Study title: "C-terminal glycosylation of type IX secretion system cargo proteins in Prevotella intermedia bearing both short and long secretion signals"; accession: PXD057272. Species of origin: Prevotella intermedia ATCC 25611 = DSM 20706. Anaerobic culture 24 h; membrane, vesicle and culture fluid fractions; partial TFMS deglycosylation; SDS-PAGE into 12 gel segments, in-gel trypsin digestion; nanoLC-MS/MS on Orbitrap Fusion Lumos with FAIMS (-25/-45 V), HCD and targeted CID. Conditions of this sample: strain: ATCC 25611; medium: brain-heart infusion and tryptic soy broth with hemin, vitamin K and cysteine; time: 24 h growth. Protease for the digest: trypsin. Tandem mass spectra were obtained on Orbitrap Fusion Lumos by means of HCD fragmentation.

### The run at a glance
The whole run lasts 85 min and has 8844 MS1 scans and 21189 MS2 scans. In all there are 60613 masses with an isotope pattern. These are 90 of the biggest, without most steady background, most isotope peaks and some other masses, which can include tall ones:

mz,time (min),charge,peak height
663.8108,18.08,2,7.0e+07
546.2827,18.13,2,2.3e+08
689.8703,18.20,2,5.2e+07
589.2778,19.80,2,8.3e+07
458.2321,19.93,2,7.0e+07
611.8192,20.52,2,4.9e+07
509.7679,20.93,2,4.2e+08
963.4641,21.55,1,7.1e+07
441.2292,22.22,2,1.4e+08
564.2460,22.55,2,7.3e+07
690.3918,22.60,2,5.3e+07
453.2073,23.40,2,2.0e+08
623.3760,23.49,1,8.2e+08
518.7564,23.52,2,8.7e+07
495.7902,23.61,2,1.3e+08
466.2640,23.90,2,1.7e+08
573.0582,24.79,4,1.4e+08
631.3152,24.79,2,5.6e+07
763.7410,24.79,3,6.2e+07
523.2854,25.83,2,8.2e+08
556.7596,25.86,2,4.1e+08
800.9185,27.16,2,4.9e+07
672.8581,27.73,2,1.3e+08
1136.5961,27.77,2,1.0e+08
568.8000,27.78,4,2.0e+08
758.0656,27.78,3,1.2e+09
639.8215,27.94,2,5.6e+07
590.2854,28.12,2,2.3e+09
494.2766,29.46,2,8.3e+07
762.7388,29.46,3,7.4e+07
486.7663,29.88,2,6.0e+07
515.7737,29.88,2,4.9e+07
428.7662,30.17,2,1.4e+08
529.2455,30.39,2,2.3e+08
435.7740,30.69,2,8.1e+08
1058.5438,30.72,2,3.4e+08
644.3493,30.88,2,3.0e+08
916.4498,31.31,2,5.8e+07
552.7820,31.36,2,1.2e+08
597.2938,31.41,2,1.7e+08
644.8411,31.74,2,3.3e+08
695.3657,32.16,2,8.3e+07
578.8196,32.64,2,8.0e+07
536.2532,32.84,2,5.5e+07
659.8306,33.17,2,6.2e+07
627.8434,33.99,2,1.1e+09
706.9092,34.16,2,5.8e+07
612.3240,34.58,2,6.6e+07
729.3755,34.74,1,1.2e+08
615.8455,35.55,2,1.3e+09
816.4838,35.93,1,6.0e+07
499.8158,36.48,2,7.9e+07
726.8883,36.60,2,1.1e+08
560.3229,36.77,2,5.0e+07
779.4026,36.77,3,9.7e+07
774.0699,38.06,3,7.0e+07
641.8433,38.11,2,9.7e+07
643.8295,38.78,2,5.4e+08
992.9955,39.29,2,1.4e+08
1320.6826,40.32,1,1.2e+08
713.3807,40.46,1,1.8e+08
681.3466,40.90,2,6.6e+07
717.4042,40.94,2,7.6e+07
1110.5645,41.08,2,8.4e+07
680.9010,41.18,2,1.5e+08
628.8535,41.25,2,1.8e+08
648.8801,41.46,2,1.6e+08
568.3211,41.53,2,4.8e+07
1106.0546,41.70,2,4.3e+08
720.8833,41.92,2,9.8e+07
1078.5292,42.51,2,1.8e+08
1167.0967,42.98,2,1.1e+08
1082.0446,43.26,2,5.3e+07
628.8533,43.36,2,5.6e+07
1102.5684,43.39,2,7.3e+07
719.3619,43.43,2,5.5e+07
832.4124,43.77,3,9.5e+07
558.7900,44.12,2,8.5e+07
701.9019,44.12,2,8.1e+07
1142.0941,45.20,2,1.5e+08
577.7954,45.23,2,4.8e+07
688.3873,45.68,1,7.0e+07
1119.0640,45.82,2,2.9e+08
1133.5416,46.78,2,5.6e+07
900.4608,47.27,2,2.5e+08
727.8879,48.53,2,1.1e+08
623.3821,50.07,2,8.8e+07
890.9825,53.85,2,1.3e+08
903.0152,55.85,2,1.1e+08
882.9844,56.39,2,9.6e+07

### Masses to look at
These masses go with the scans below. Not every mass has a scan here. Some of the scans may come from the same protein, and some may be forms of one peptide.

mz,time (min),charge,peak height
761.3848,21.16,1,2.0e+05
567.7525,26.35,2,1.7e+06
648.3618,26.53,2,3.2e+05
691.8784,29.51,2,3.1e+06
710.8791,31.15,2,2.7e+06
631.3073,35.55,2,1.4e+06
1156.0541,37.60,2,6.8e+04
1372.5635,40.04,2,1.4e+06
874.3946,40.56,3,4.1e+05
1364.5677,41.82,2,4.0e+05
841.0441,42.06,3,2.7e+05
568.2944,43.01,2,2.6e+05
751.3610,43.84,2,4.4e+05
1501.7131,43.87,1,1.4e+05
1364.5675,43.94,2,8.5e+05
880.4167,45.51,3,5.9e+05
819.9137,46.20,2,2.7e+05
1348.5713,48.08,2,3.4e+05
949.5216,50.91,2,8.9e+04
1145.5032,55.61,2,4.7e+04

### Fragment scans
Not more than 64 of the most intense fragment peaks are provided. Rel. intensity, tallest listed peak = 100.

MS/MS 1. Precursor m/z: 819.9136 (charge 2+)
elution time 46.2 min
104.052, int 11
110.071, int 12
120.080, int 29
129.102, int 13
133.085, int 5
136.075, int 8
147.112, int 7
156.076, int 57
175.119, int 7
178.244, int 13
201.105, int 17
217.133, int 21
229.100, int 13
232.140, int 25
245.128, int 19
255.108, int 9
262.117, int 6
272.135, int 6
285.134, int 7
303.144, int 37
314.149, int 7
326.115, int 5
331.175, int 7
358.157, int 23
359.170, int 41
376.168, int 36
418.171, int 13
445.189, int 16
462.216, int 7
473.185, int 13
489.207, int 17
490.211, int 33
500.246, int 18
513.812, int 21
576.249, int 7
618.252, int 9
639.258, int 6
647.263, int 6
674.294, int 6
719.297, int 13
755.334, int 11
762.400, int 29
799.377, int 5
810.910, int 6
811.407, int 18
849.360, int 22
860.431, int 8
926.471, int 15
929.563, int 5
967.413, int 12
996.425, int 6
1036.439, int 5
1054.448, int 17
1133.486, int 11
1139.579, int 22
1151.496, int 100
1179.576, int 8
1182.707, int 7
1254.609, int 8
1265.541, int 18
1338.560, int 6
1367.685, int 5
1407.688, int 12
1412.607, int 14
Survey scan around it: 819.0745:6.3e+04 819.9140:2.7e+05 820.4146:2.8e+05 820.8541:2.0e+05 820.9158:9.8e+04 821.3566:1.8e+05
Call: DRIDNVFFATVEGR
Confidence: almost certain, 99%
Other possibilities: none
Protein: Fibronectin type-III domain-containing protein (CUB97_04805, A0A2M8M8V0)
Explained peaks: {"120.080": "immonium F", "175.119": "y1", "232.140": "y2", "255.108": "b2-NH3", "272.135": "b2", "500.246": "b4", "762.400": "y13^2", "810.910": "p-H2O^2", "811.407": "p-NH3^2", "860.431": "b7", "926.471": "y8", "1139.579": "y10", "1179.576": "b10", "1254.609": "y11", "1367.685": "y12", "1407.688": "b12"}

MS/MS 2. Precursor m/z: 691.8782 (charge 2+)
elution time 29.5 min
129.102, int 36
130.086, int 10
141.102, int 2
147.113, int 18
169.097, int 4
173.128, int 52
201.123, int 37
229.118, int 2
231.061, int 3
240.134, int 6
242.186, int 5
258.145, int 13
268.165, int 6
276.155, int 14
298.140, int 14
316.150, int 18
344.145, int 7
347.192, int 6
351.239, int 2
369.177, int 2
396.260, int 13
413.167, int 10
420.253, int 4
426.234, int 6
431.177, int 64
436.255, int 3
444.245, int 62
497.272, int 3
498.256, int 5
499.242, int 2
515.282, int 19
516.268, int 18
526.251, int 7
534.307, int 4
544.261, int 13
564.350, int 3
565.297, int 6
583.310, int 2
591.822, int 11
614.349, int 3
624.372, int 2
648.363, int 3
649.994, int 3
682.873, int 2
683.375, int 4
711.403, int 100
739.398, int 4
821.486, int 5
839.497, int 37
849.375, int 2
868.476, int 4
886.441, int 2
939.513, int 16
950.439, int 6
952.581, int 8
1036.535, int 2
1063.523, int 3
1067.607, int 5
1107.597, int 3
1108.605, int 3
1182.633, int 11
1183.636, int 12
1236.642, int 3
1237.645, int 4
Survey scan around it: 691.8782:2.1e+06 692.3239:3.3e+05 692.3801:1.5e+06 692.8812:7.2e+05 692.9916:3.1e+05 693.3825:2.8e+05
Call: SLDDIKPVAPAEK
Confidence: almost certain, 99%
Other possibilities: none
Protein: a variant or close relative of DUF5689 domain-containing protein (CTM53_00355, A0AAJ3VDA0)
Explained peaks: {"129.102": "y1-H2O", "130.086": "y1-NH3", "141.102": "int. AP-CO", "147.113": "y1", "169.097": "int. AP", "173.128": "a2", "201.123": "b2", "229.118": "int. LD", "231.061": "int. DD", "240.134": "int. APA", "242.186": "int. IK", "258.145": "y2-H2O", "268.165": "int. PVA", "276.155": "y2", "298.140": "b3-H2O", "316.150": "b3", "344.145": "int. LDD", "347.192": "y3", "369.177": "int. APAE", "396.260": "int. KPVA", "413.167": "b4-H2O", "420.253": "y8^2", "426.234": "y4-H2O", "431.177": "b4", "436.255": "int. PVAPA", "444.245": "y4", "497.272": "y5-H2O", "498.256": "y5-NH3", "515.282": "y5", "516.268": "a5", "526.251": "b5-H2O", "534.307": "y10^2", "544.261": "b5", "565.297": "int. PVAPAE", "583.310": "y11-NH3^2", "591.822": "y11^2", "614.349": "y6", "648.363": "y12^2", "682.873": "p-H2O^2", "683.375": "p-H2O^2 M+1", "711.403": "y7", "821.486": "y8-H2O", "839.497": "y8", "868.476": "b8", "939.513": "b9", "952.581": "y9", "1067.607": "y10", "1107.597": "b11", "1108.605": "b11 M+1", "1182.633": "y11", "1183.636": "y11 M+1", "1236.642": "b12", "1237.645": "b12 M+1"}

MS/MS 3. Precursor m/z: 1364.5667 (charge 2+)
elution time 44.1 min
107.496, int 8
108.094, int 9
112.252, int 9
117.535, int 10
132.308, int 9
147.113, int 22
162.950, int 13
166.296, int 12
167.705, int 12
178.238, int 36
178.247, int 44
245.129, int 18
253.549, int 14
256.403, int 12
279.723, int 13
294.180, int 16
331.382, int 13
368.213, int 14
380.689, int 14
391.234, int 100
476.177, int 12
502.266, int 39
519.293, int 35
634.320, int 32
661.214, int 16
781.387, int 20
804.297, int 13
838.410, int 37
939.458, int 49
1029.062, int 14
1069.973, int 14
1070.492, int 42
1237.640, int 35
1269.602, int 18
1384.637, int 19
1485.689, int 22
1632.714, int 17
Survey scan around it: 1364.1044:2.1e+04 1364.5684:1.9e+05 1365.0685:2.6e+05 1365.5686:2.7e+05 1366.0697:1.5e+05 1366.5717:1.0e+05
Call: TNQTM(+15.99)M(+15.99)QDDFTNAQMTGFDQPFK
Confidence: highly likely, 90%
Other possibilities: none
Protein: Fibronectin type-III domain-containing protein (CUB97_04805, A0A2M8M8V0)
Explained peaks: {"147.113": "y1", "245.129": "int. PF", "294.180": "y2", "391.234": "y3", "502.266": "y4-NH3", "519.293": "y4", "634.320": "y5", "781.387": "y6", "838.410": "y7", "939.458": "y8", "1070.492": "y9", "1269.602": "y11"}

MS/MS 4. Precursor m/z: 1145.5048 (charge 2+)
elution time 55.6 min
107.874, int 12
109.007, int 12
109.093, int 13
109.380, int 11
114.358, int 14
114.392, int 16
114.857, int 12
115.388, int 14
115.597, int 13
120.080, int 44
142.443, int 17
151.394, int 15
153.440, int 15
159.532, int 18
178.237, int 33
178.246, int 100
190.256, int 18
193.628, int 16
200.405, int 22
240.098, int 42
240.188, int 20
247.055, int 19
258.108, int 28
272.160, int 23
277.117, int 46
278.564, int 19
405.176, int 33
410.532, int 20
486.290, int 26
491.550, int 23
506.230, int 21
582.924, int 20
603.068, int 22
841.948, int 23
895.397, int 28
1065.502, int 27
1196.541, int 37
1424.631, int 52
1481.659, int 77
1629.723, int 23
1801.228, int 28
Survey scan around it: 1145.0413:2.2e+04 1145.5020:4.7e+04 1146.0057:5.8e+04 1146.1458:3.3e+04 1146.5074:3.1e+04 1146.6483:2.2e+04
Call: EQFEQFGPMMGLSNMGDMIK
Confidence: highly likely, 90%
Other possibilities: none
Protein: Fibronectin type-III domain-containing protein (CUB97_04805, A0A2M8M8V0)
Explained peaks: {"120.080": "immonium F", "240.098": "b2-H2O", "258.108": "b2", "405.176": "b3", "895.397": "y8", "1065.502": "y10", "1196.541": "y11", "1424.631": "y13", "1481.659": "y14"}

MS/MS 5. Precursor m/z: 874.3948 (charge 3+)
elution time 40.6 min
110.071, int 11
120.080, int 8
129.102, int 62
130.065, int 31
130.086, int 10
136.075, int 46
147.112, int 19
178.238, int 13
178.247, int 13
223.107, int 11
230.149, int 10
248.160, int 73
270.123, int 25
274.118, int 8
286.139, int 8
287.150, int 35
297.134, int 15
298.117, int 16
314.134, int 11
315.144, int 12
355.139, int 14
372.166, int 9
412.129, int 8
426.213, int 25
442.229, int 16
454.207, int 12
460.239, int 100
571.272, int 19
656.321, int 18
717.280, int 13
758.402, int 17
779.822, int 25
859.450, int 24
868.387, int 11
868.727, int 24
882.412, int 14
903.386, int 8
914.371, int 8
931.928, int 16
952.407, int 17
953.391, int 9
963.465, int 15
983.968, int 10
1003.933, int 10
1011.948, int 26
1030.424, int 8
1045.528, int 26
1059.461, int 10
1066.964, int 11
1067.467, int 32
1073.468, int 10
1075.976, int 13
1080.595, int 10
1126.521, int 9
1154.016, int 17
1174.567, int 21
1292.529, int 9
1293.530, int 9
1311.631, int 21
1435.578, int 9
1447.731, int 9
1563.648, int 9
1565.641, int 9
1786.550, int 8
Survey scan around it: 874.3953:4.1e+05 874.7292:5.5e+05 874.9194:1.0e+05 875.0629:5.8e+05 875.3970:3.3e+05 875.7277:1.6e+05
Call: QWGVQC(+57.02)TGEYTHEWTGLQPDTK
Confidence: almost certain, 99%
Other possibilities: none
Protein: Fibronectin type-III domain-containing protein (CUB97_04805, A0A2M8M8V0)
Explained peaks: {"110.071": "immonium H", "129.102": "y1-H2O", "130.086": "y1-NH3", "136.075": "immonium Y", "147.112": "y1", "230.149": "y2-H2O", "248.160": "y2", "286.139": "y5-NH3^2", "287.150": "a2", "297.134": "b2-H2O", "298.117": "b2-NH3", "314.134": "int. PDT", "315.144": "b2", "355.139": "b3-NH3", "372.166": "b3", "442.229": "y4-H2O", "454.207": "b4-NH3", "460.239": "y4", "571.272": "y5-NH3", "656.321": "y11^2", "758.402": "y7", "779.822": "b13-H2O^2", "859.450": "y8", "868.387": "p-H2O^3", "868.727": "p-NH3^3", "931.928": "y16^2", "1011.948": "y17^2", "1045.528": "y9", "1066.964": "y18-H2O^2", "1067.467": "y18-NH3^2", "1075.976": "y18^2", "1154.016": "y20^2", "1174.567": "y10", "1292.529": "b11-H2O", "1293.530": "b11-H2O M+1", "1311.631": "y11"}

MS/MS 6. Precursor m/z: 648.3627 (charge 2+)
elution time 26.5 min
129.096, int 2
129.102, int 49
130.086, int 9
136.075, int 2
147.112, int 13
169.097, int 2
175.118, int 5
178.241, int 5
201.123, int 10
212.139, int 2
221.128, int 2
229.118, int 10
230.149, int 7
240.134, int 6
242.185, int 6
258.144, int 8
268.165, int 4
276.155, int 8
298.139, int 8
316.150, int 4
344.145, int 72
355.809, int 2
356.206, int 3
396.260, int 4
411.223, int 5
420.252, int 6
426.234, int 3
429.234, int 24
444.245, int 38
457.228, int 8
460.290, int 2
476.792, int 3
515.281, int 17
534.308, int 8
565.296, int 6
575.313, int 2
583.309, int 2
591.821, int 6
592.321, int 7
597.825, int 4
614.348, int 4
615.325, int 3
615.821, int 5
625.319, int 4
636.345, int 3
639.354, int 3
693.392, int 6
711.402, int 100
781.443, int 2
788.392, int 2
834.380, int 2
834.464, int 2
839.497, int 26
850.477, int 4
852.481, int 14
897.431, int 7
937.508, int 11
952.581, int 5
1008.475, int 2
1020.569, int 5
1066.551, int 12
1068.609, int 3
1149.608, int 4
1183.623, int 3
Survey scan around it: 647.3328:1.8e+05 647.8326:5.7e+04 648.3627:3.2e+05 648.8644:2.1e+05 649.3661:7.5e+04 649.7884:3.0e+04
Compared with scan 2, the neutral mass is about 87.03 Da lighter. Shared peaks include scan 2's y5, y6, y7, y8, y8^2, y9, y10^2 and y11^2. Moved by the same mass: that scan's b3 to 229.118 (b2 here), b4 to 344.145 (b3 here), b5 to 457.228 (b4 here), b8 to 781.443 (b7 here), b9 to 852.481 (b8 here).
Call: LDDIKPVAPAEK
Confidence: almost certain, 99%
Other possibilities: none
Protein: a variant or close relative of DUF5689 domain-containing protein (CTM53_00355, A0AAJ3VDA0)
Explained peaks: {"129.102": "y1-H2O", "130.086": "y1-NH3", "147.112": "y1", "169.097": "int. AP", "201.123": "a2", "229.118": "b2", "240.134": "int. APA", "242.185": "int. IK", "258.144": "y2-H2O", "268.165": "int. PVA", "276.155": "y2", "298.139": "int. PAE", "316.150": "a3", "344.145": "b3", "356.206": "y7^2", "396.260": "int. KPVA", "420.252": "y8^2", "426.234": "y4-H2O", "429.234": "a4", "444.245": "y4", "457.228": "b4", "476.792": "y9^2", "515.281": "y5", "534.308": "y10^2", "565.296": "int. PVAPAE", "575.313": "b11^2", "583.309": "y11-NH3^2", "591.821": "y11^2", "592.321": "y11^2 M+1", "614.348": "y6", "639.354": "p-H2O^2", "693.392": "y7-H2O", "711.402": "y7", "781.443": "b7", "834.464": "b8-H2O", "839.497": "y8", "852.481": "b8", "952.581": "y9", "1020.569": "b10", "1149.608": "b11"}

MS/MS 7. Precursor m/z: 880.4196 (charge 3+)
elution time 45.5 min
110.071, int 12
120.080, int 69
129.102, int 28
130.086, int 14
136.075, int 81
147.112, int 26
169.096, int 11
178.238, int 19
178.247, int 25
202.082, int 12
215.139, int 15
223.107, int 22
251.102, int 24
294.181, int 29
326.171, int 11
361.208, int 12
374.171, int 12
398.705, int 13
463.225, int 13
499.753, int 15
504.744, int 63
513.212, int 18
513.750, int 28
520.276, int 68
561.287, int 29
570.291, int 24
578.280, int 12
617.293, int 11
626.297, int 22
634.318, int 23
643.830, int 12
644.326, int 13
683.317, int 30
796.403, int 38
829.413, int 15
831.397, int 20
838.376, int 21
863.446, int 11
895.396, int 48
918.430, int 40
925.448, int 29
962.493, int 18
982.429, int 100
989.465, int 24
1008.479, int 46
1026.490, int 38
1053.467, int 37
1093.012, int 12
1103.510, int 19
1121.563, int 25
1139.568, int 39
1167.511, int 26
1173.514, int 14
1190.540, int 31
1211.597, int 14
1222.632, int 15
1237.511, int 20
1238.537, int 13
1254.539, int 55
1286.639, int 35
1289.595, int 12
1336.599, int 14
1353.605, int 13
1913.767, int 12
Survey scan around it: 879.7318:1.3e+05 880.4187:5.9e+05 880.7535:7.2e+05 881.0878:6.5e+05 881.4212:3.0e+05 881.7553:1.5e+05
Call: VM(+15.99)HELGIETLFVSNASGGM(+15.99)NPEFK
Confidence: almost certain, 99%
Other possibilities: none
Protein: Purine nucleoside phosphorylase (CTI16_02890, A0A246EUJ0)
Explained peaks: {"110.071": "immonium H", "120.080": "immonium F", "129.102": "y1-H2O", "130.086": "y1-NH3", "147.112": "y1", "202.082": "int. SN", "215.139": "int. TL", "294.181": "y2", "374.171": "int. PEF", "398.705": "b7^2", "463.225": "b8^2", "504.744": "b9-H2O^2", "513.212": "b4", "513.750": "b9^2", "520.276": "y4", "561.287": "b10-H2O^2", "570.291": "b10^2", "617.293": "y5-NH3", "626.297": "b5", "634.318": "y5", "643.830": "b11^2", "644.326": "b11^2 M+1", "683.317": "b6", "796.403": "b7", "829.413": "b15^2", "831.397": "y8-CH4SO", "838.376": "y7", "895.396": "y8", "918.430": "y9-CH4SO", "925.448": "b8", "962.493": "b9-CH4SO", "982.429": "y9", "989.465": "y10-CH4SO", "1008.479": "b9-H2O", "1026.490": "b9", "1053.467": "y10", "1103.510": "y11-CH4SO", "1121.563": "b10-H2O", "1139.568": "b10", "1167.511": "y11", "1190.540": "y12-CH4SO", "1237.511": "y12-NH3", "1254.539": "y12", "1286.639": "b11", "1353.605": "y13"}

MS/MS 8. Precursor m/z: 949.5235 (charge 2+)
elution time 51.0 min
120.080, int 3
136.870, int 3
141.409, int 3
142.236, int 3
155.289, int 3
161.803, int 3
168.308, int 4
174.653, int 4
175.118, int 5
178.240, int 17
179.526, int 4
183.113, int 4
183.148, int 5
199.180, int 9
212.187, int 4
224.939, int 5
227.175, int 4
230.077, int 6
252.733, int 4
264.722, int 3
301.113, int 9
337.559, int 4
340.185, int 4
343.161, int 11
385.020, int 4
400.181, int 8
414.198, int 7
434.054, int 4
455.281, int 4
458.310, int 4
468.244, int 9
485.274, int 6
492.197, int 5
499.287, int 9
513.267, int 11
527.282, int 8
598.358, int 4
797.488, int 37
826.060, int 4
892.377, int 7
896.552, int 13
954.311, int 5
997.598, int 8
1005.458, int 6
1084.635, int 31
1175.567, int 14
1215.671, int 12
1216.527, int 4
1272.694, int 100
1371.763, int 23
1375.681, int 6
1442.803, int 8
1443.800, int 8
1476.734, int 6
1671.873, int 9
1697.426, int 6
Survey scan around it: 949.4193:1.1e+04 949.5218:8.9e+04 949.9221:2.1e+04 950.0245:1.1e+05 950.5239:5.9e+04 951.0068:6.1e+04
Call: ILGGDAVGMSTIPEVIVAR
Confidence: almost certain, 99%
Other possibilities: none
Protein: a variant or close relative of Purine nucleoside phosphorylase (CTI16_02890, A0A246EUJ0)
Explained peaks: {"175.118": "y1", "199.180": "a2", "227.175": "b2", "230.077": "int. GGD", "301.113": "int. GGDA", "340.185": "int. IPE", "343.161": "int. LGGD", "458.310": "y4", "499.287": "a6", "527.282": "b6", "896.552": "y8", "997.598": "y9", "1084.635": "y10", "1215.671": "y11", "1272.694": "y12", "1371.763": "y13", "1442.803": "y14", "1443.800": "y14 M+1", "1671.873": "y17"}

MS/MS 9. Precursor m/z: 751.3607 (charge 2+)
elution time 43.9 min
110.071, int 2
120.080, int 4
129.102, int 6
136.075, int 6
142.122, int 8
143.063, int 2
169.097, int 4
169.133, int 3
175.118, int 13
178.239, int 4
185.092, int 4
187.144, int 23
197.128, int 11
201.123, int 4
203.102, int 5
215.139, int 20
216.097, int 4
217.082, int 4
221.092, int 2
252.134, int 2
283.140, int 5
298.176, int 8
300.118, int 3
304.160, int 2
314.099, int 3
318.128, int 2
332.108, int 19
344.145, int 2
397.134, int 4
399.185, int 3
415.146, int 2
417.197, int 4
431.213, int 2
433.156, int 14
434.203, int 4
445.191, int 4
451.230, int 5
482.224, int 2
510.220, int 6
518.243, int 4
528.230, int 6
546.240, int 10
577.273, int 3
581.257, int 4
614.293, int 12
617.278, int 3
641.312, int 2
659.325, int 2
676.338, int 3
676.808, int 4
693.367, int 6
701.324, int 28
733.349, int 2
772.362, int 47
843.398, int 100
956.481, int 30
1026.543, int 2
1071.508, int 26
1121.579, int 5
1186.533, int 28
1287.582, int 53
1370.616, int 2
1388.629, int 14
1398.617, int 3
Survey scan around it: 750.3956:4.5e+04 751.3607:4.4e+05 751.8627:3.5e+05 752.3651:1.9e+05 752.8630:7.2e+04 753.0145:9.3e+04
Call: ITTDDIAASYFER
Confidence: almost certain, 99%
Other possibilities: none
Protein: Fibronectin type-III domain-containing protein (CUB97_04805, A0A2M8M8V0)
Explained peaks: {"120.080": "immonium F", "136.075": "immonium Y", "175.118": "y1", "185.092": "int. TT-H2O", "187.144": "a2", "197.128": "b2-H2O", "203.102": "int. TT", "215.139": "b2", "217.082": "int. TD", "298.176": "b3-H2O", "300.118": "int. TTD-H2O", "304.160": "y2", "314.099": "int. TDD-H2O", "318.128": "int. TTD", "332.108": "int. TDD", "344.145": "int. DDI", "431.213": "b4", "433.156": "int. TTDD", "434.203": "y3-NH3", "445.191": "int. TDDI", "451.230": "y3", "518.243": "a5", "528.230": "b5-H2O", "546.240": "b5", "614.293": "y4", "641.312": "b6-H2O", "659.325": "b6", "701.324": "y5", "772.362": "y6", "843.398": "y7", "956.481": "y8", "1071.508": "y9", "1186.533": "y10", "1287.582": "y11", "1370.616": "y12-H2O", "1388.629": "y12"}

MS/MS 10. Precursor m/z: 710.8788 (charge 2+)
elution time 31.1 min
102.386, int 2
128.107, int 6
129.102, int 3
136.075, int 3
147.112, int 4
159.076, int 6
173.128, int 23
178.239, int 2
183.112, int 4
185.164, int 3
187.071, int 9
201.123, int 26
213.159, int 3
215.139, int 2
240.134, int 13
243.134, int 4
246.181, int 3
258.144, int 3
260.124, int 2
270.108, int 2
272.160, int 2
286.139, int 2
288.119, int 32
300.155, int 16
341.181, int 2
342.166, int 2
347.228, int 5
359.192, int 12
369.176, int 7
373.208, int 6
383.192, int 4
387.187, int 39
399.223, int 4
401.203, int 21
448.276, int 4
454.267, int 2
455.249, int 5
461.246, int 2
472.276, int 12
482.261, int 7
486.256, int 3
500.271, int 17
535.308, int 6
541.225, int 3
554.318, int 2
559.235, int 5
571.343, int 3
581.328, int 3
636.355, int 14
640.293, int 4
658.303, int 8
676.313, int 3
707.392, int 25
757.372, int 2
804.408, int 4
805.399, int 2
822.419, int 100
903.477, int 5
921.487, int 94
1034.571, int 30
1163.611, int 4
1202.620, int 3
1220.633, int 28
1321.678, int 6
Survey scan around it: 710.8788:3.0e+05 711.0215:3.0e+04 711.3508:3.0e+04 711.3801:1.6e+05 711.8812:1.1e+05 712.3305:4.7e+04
Call: VTGEIVDATSTTVK
Confidence: almost certain, 99%
Other possibilities: none
Protein: Fibronectin type-III domain-containing protein (CUB97_04805, A0A2M8M8V0)
Explained peaks: {"129.102": "y1-H2O", "147.112": "y1", "159.076": "int. TG", "173.128": "a2", "183.112": "b2-H2O", "185.164": "int. IV-CO", "187.071": "int. GE", "201.123": "b2", "213.159": "int. IV", "215.139": "int. EI-CO", "240.134": "b3-H2O", "243.134": "int. EI", "246.181": "y2", "258.144": "b3", "260.124": "int. ATS", "270.108": "int. TGE-H2O", "286.139": "int. VDA", "288.119": "int. TGE", "300.155": "int. GEI", "347.228": "y3", "359.192": "a4", "369.176": "b4-H2O", "387.187": "b4", "399.223": "int. GEIV", "401.203": "int. TGEI", "448.276": "y4", "461.246": "y9^2", "472.276": "a5", "482.261": "b5-H2O", "500.271": "b5", "535.308": "y5", "581.328": "b6-H2O", "636.355": "y6", "707.392": "y7", "804.408": "y8-H2O", "805.399": "y8-NH3", "822.419": "y8", "903.477": "y9-H2O", "921.487": "y9", "1034.571": "y10", "1163.611": "y11", "1202.620": "y12-H2O", "1220.633": "y12", "1321.678": "y13"}

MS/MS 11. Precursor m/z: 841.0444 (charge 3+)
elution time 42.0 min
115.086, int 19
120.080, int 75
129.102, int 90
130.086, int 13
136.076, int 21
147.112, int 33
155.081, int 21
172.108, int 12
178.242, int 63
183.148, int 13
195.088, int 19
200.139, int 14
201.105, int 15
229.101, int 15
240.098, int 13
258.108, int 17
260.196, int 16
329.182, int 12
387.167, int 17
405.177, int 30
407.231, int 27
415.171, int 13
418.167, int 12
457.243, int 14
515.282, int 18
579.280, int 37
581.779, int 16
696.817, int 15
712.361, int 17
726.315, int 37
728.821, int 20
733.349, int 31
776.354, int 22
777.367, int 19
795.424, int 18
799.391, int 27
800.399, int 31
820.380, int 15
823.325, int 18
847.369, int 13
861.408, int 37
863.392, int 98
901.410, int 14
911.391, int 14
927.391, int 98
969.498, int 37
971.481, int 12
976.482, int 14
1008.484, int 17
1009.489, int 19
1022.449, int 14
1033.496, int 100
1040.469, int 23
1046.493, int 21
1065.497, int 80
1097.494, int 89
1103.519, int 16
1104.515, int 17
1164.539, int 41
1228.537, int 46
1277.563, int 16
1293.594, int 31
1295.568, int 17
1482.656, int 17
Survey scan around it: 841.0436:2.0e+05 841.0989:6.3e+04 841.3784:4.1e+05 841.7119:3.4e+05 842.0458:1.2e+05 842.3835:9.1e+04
Call: AKEQFEQFGPMMGLSNM(+15.99)GDM(+15.99)IK
Confidence: almost certain, 99%
Other possibilities: none
Protein: Fibronectin type-III domain-containing protein (CUB97_04805, A0A2M8M8V0)
Explained peaks: {"120.080": "immonium F", "129.102": "y1-H2O", "130.086": "y1-NH3", "147.112": "y1", "155.081": "int. GP", "200.139": "b2", "201.105": "int. PM-CO", "229.101": "int. PM", "240.098": "int. EQ-H2O", "258.108": "int. EQ", "260.196": "y2", "329.182": "b3", "387.167": "int. EQF-H2O", "405.177": "int. EQF", "407.231": "y3", "457.243": "b4", "515.282": "y5-CH4SO", "579.280": "y5", "581.779": "b10^2", "696.817": "y13-CH4SO^2", "726.315": "y6", "728.821": "y13^2", "733.349": "b6", "823.325": "y7-NH3", "861.408": "b7", "863.392": "y8-CH4SO", "927.391": "y8", "976.482": "y9-CH4SO", "1008.484": "b8", "1009.489": "b8 M+1", "1033.496": "y10-CH4SO", "1040.469": "y9", "1065.497": "b9", "1097.494": "y10", "1164.539": "y11-CH4SO", "1228.537": "y11", "1293.594": "b11"}

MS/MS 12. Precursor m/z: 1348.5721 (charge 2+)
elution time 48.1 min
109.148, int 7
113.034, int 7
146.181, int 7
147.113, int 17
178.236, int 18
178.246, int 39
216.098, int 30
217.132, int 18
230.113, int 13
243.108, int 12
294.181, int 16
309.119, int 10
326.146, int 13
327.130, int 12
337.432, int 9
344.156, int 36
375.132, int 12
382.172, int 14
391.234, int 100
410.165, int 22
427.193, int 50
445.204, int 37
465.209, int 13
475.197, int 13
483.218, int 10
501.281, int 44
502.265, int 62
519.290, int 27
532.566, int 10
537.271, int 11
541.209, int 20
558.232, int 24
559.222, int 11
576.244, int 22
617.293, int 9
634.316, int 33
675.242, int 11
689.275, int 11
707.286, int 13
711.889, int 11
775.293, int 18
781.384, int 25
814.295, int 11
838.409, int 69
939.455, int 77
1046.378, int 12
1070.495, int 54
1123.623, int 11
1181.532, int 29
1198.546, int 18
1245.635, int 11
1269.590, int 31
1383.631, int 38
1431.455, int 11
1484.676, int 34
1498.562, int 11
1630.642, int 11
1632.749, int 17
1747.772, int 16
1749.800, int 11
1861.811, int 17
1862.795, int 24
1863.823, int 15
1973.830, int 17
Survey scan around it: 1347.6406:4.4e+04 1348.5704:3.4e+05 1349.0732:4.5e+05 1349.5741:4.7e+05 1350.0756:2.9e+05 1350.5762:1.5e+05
Against scan 3, the neutral mass is about 31.99 Da lighter. The peaks in common include scan 3's y3, y4, y5, y6, y7, y8, y9 and y11.
Call: TNQTMMQDDFTNAQMTGFDQPFK
Confidence: almost certain, 99%
Other possibilities: none
Protein: Fibronectin type-III domain-containing protein (CUB97_04805, A0A2M8M8V0)
Explained peaks: {"147.113": "y1", "216.098": "b2", "230.113": "int. QT", "243.108": "int. NQ", "294.181": "y2", "326.146": "b3-H2O", "327.130": "b3-NH3", "344.156": "b3", "375.132": "int. MQD", "391.234": "y3", "427.193": "b4-H2O", "445.204": "b4", "475.197": "int. NQTM", "501.281": "y4-H2O", "502.265": "y4-NH3", "519.290": "y4", "558.232": "b5-H2O", "559.222": "b5-NH3", "576.244": "b5", "617.293": "y5-NH3", "634.316": "y5", "689.275": "b6-H2O", "707.286": "b6", "781.384": "y6", "838.409": "y7", "939.455": "y8", "1070.495": "y9", "1181.532": "y10-NH3", "1198.546": "y10", "1269.590": "y11", "1383.631": "y12", "1484.676": "y13", "1861.811": "y16"}

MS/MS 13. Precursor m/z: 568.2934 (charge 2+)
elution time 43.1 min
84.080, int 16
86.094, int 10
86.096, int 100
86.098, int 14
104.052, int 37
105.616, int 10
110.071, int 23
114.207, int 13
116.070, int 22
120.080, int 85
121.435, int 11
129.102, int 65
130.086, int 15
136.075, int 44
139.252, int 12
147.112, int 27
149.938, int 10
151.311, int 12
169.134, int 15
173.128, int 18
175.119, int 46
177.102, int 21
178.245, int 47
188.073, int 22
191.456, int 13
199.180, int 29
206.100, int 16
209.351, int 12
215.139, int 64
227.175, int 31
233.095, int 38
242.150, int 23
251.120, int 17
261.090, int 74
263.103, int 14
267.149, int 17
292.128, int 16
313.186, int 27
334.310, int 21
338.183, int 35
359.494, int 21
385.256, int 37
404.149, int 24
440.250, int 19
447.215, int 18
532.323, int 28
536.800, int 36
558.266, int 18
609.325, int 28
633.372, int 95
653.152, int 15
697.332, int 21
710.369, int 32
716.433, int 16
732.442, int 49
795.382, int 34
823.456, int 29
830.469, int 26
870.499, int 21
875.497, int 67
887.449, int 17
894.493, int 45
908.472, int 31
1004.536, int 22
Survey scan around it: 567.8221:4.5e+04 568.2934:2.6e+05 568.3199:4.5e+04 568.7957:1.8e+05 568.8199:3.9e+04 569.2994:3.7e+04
Call: MEE(+14.02)VTFPIR
Confidence: highly likely, 90%
Other possibilities: none
Protein: Purine nucleoside phosphorylase (CTI16_02890, A0A246EUJ0)
Explained peaks: {"86.096": "immonium L/I", "104.052": "immonium M", "120.080": "immonium F", "175.119": "y1", "233.095": "a2", "261.090": "b2", "385.256": "y3", "404.149": "b3", "532.323": "y4", "633.372": "y5", "732.442": "y6", "875.497": "y7", "1004.536": "y8"}

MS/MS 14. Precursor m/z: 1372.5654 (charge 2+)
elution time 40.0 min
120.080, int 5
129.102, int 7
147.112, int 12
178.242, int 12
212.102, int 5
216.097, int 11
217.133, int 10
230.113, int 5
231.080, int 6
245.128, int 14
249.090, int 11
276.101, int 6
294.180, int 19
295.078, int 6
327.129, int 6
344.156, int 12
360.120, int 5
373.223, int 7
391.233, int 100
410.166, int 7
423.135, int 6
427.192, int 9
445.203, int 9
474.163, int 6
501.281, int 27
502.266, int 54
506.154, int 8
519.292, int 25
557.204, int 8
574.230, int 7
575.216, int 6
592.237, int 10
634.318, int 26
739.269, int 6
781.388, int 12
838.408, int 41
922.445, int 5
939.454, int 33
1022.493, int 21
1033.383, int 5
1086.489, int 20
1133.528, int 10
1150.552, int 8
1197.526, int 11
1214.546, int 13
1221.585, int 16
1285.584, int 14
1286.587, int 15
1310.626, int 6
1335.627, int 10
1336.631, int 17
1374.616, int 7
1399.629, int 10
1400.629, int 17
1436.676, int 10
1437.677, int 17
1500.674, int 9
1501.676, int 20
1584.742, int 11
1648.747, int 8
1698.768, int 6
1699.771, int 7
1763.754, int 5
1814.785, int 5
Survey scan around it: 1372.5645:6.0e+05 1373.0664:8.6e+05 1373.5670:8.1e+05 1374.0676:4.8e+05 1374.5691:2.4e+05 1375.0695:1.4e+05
Relative to scan 3, this peptide measures about 16.00 Da heavier. The peaks in common include scan 3's y1, y2, y3, y4, y5, y6, y7 and y8. Shifted by that mass: that scan's y9 to 1086.489, y11 to 1285.584.
Call: TNQTMM(+31.99)QDDFTNAQM(+15.99)TGFDQPFK
Confidence: about even, 60%
Other possibilities: TNQTM(+31.99)MQDDFTNAQM(+15.99)TGFDQPFK, less likely, 25%
Protein: Fibronectin type-III domain-containing protein (CUB97_04805, A0A2M8M8V0)
Explained peaks (first sequence): {"120.080": "immonium F", "129.102": "y1-H2O", "147.112": "y1", "212.102": "int. QT-H2O", "216.097": "b2", "217.133": "int. PF-CO", "230.113": "int. QT", "231.080": "int. M(+15.99)T-H2O", "245.128": "int. PF", "249.090": "int. M(+15.99)T", "276.101": "int. QM(+15.99)", "294.180": "y2", "295.078": "int. MM(+31.99)", "327.129": "b3-NH3", "344.156": "b3", "373.223": "y3-H2O", "391.233": "y3", "423.135": "int. MM(+31.99)Q", "427.192": "b4-H2O", "445.203": "b4", "501.281": "y4-H2O", "502.266": "y4-NH3", "519.292": "y4", "634.318": "y5", "739.269": "b6", "781.388": "y6", "838.408": "y7", "939.454": "y8", "1022.493": "y9-CH4SO", "1086.489": "y9", "1150.552": "y10-CH4SO", "1197.526": "y10-NH3", "1214.546": "y10", "1221.585": "y11-CH4SO", "1285.584": "y11", "1286.587": "y11 M+1", "1335.627": "y12-CH4SO", "1399.629": "y12", "1436.676": "y13-CH4SO", "1437.677": "y13-CH4SO M+1", "1500.674": "y13", "1698.768": "y15-CH4SO", "1699.771": "y15-CH4SO M+1"}

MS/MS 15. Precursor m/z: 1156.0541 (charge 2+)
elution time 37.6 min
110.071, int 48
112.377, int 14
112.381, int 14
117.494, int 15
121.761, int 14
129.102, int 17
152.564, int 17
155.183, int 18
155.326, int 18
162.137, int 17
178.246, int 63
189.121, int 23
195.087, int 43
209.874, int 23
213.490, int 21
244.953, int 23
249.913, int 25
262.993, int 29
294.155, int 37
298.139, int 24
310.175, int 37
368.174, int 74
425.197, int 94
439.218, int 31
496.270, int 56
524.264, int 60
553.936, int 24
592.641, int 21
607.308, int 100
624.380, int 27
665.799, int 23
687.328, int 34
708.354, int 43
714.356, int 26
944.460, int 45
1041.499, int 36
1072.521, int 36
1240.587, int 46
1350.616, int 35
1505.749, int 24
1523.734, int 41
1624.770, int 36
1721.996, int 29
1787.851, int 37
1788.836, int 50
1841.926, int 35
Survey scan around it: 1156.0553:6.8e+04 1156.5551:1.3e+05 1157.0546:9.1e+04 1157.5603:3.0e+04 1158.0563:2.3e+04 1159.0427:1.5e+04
Call: VMHGVYTGVQGPTFETPAEYK
Confidence: almost certain, 99%
Other possibilities: none
Protein: Purine nucleoside phosphorylase (CTI16_02890, A0A246EUJ0)
Explained peaks: {"110.071": "immonium H", "129.102": "y1-H2O", "195.087": "int. HG", "294.155": "int. HGV", "298.139": "int. PAE", "310.175": "y2", "368.174": "b3", "425.197": "b4", "439.218": "y3", "496.270": "a5", "524.264": "b5", "607.308": "y5", "687.328": "b6", "708.354": "y6", "944.460": "b9", "1072.521": "b10", "1350.616": "y12-NH3", "1523.734": "y14", "1624.770": "y15", "1787.851": "y16"}

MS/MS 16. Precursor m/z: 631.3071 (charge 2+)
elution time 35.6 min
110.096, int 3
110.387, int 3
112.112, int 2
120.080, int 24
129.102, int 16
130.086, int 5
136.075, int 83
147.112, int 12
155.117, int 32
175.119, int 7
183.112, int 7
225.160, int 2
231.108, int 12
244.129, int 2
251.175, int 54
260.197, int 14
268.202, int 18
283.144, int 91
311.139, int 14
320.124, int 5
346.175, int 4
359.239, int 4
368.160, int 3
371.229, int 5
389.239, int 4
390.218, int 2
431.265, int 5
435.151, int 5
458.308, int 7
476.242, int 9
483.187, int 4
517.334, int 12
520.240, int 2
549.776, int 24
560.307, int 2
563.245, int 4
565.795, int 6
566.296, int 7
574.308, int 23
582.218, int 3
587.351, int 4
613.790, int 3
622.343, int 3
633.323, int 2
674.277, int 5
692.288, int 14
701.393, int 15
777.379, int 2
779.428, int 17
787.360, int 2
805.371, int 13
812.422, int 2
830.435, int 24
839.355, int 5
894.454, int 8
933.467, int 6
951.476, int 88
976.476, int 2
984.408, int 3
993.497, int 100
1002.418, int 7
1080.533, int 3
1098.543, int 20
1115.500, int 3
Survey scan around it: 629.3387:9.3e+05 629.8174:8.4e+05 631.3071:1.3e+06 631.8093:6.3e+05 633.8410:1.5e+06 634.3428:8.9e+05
Call: YFGDFDKELK
Confidence: almost certain, 99%
Other possibilities: none
Protein: DUF5689 domain-containing protein (CTM53_00355, A0AAJ3VDA0)
Explained peaks: {"120.080": "immonium F", "129.102": "y1-H2O", "130.086": "y1-NH3", "136.075": "immonium Y", "147.112": "y1", "244.129": "int. DK", "260.197": "y2", "283.144": "a2", "311.139": "b2", "320.124": "int. FGD", "368.160": "b3", "371.229": "y3-H2O", "389.239": "y3", "390.218": "y6^2", "435.151": "int. GDFD", "476.242": "y8^2", "483.187": "b4", "517.334": "y4", "520.240": "int. FDKE", "549.776": "y9^2", "779.428": "y6", "894.454": "y7", "933.467": "y8-H2O", "951.476": "y8", "984.408": "b8-H2O", "1002.418": "b8", "1080.533": "y9-H2O", "1098.543": "y9", "1115.500": "b9"}

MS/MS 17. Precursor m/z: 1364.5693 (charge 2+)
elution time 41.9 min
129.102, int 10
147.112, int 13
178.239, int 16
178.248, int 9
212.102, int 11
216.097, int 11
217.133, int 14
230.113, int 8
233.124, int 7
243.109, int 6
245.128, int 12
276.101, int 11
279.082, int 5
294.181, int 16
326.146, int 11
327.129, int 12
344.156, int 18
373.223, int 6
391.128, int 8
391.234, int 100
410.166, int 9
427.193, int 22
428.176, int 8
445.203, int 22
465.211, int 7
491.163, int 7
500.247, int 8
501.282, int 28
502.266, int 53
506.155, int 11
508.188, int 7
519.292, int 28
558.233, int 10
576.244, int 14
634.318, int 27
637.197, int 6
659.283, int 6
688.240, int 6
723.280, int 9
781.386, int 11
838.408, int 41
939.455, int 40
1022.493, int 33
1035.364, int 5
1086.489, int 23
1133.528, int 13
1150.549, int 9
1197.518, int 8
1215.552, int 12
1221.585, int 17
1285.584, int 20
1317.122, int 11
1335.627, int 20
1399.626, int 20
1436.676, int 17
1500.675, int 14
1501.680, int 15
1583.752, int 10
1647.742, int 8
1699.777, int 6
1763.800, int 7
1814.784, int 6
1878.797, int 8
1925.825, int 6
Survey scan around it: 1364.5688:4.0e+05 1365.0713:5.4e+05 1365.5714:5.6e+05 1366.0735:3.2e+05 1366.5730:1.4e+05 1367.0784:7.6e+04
The same precursor as scan 3, but 2 min earlier. A modification may sit on another residue here, which would move the fragments between the two sites. Recurring here: scan 3's y1, y2, y3, y4, y5, y6, y7 and y8.
Call: TNQTMM(+15.99)QDDFTNAQM(+15.99)TGFDQPFK
Confidence: almost certain, 99%
Other possibilities: none
Protein: Fibronectin type-III domain-containing protein (CUB97_04805, A0A2M8M8V0)
Explained peaks: {"129.102": "y1-H2O", "147.112": "y1", "212.102": "int. QT-H2O", "216.097": "b2", "217.133": "int. PF-CO", "230.113": "int. QT", "243.109": "int. NQ", "245.128": "int. PF", "276.101": "int. M(+15.99)Q", "279.082": "int. MM(+15.99)", "294.181": "y2", "326.146": "b3-H2O", "327.129": "b3-NH3", "344.156": "b3", "373.223": "y3-H2O", "391.128": "int. M(+15.99)QD", "391.234": "y3", "427.193": "b4-H2O", "428.176": "b4-NH3", "445.203": "b4", "501.282": "y4-H2O", "502.266": "y4-NH3", "506.155": "int. M(+15.99)QDD", "508.188": "int. QTMM(+15.99)", "519.292": "y4", "558.233": "b5-H2O", "576.244": "b5", "634.318": "y5", "659.283": "b6-CH4SO", "723.280": "b6", "781.386": "y6", "838.408": "y7", "939.455": "y8", "1022.493": "y9-CH4SO", "1086.489": "y9", "1150.549": "y10-CH4SO", "1197.518": "y10-NH3", "1221.585": "y11-CH4SO", "1285.584": "y11", "1335.627": "y12-CH4SO", "1399.626": "y12", "1436.676": "y13-CH4SO", "1500.675": "y13", "1501.680": "y13 M+1", "1583.752": "y14-CH4SO", "1647.742": "y14"}

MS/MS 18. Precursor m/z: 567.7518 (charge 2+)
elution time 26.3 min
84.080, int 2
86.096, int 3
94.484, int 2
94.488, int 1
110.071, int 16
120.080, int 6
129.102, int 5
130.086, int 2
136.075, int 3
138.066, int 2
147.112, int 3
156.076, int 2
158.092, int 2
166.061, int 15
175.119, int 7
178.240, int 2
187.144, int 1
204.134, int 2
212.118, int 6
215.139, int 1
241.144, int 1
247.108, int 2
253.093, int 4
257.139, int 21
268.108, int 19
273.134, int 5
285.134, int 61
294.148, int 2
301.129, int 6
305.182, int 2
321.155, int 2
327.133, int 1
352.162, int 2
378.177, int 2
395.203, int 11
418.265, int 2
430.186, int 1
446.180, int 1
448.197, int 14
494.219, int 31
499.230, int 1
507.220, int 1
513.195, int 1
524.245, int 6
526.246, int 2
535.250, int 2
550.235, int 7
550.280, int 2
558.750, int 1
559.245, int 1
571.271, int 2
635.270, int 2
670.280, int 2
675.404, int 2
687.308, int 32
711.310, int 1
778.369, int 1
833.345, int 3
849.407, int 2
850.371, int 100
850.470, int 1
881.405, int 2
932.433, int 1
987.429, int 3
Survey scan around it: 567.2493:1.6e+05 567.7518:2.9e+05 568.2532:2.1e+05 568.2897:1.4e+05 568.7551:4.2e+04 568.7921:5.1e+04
Call: FHYYEGYR
Confidence: almost certain, 99%
Other possibilities: none
Protein: Purine nucleoside phosphorylase (CTI16_02890, A0A246EUJ0)
Explained peaks: {"110.071": "immonium H", "120.080": "immonium F", "136.075": "immonium Y", "158.092": "y1-NH3", "175.119": "y1", "257.139": "a2", "273.134": "int. HY-CO", "285.134": "b2", "301.129": "int. HY", "321.155": "y2-NH3", "327.133": "int. YY", "378.177": "y3-NH3", "395.203": "y3", "430.186": "b3-H2O", "448.197": "b3", "494.219": "y7^2", "507.220": "y4-NH3", "513.195": "int. YYEG", "524.245": "y4", "558.750": "p-H2O^2", "559.245": "p-NH3^2", "670.280": "y5-NH3", "687.308": "y5", "833.345": "y6-NH3", "850.371": "y6", "987.429": "y7"}

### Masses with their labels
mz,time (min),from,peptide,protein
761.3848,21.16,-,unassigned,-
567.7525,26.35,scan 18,FHYYEGYR,Purine nucleoside phosphorylase (A0A246EUJ0)
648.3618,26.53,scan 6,LDDIKPVAPAEK,a variant or close relative of DUF5689 domain-containing protein (A0AAJ3VDA0)
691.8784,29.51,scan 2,SLDDIKPVAPAEK,a variant or close relative of DUF5689 domain-containing protein (A0AAJ3VDA0)
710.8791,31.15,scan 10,VTGEIVDATSTTVK,Fibronectin type-III domain-containing protein (A0A2M8M8V0)
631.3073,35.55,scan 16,YFGDFDKELK,DUF5689 domain-containing protein (A0AAJ3VDA0)
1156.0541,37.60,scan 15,VMHGVYTGVQGPTFETPAEYK,Purine nucleoside phosphorylase (A0A246EUJ0)
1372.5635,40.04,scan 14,TNQTMM(+31.99)QDDFTNAQM(+15.99)TGFDQPFK (site uncertain),Fibronectin type-III domain-containing protein (A0A2M8M8V0)
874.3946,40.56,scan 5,QWGVQC(+57.02)TGEYTHEWTGLQPDTK,Fibronectin type-III domain-containing protein (A0A2M8M8V0)
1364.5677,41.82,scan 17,TNQTMM(+15.99)QDDFTNAQM(+15.99)TGFDQPFK,Fibronectin type-III domain-containing protein (A0A2M8M8V0)
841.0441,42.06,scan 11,AKEQFEQFGPMMGLSNM(+15.99)GDM(+15.99)IK,Fibronectin type-III domain-containing protein (A0A2M8M8V0)
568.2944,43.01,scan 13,MEE(+14.02)VTFPIR,Purine nucleoside phosphorylase (A0A246EUJ0)
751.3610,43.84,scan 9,ITTDDIAASYFER,Fibronectin type-III domain-containing protein (A0A2M8M8V0)
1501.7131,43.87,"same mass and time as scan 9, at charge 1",ITTDDIAASYFER,Fibronectin type-III domain-containing protein (A0A2M8M8V0)
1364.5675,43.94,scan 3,TNQTM(+15.99)M(+15.99)QDDFTNAQMTGFDQPFK,Fibronectin type-III domain-containing protein (A0A2M8M8V0)
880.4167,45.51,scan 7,VM(+15.99)HELGIETLFVSNASGGM(+15.99)NPEFK,Purine nucleoside phosphorylase (A0A246EUJ0)
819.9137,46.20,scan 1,DRIDNVFFATVEGR,Fibronectin type-III domain-containing protein (A0A2M8M8V0)
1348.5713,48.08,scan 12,TNQTMMQDDFTNAQMTGFDQPFK,Fibronectin type-III domain-containing protein (A0A2M8M8V0)
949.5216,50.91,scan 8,ILGGDAVGMSTIPEVIVAR,a variant or close relative of Purine nucleoside phosphorylase (A0A246EUJ0)
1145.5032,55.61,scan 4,EQFEQFGPMMGLSNMGDMIK,Fibronectin type-III domain-containing protein (A0A2M8M8V0)

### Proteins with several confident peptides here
- Scans 1, 3, 4, 5, 9, 10, 11, 12, 14 and 17: 7 peptides of Fibronectin type-III domain-containing protein (CUB97_04805, A0A2M8M8V0). These scans cover residues 41-54, 99-134, 173-186 and 208-251 of its 432 residues.
- Scans 2, 6 and 16: 3 peptides of DUF5689 domain-containing protein (CTM53_00355, A0AAJ3VDA0) or of its close relatives.
- Scans 7, 8, 13, 15 and 18: 5 peptides of Purine nucleoside phosphorylase (CTI16_02890, A0A246EUJ0) or of its close relatives.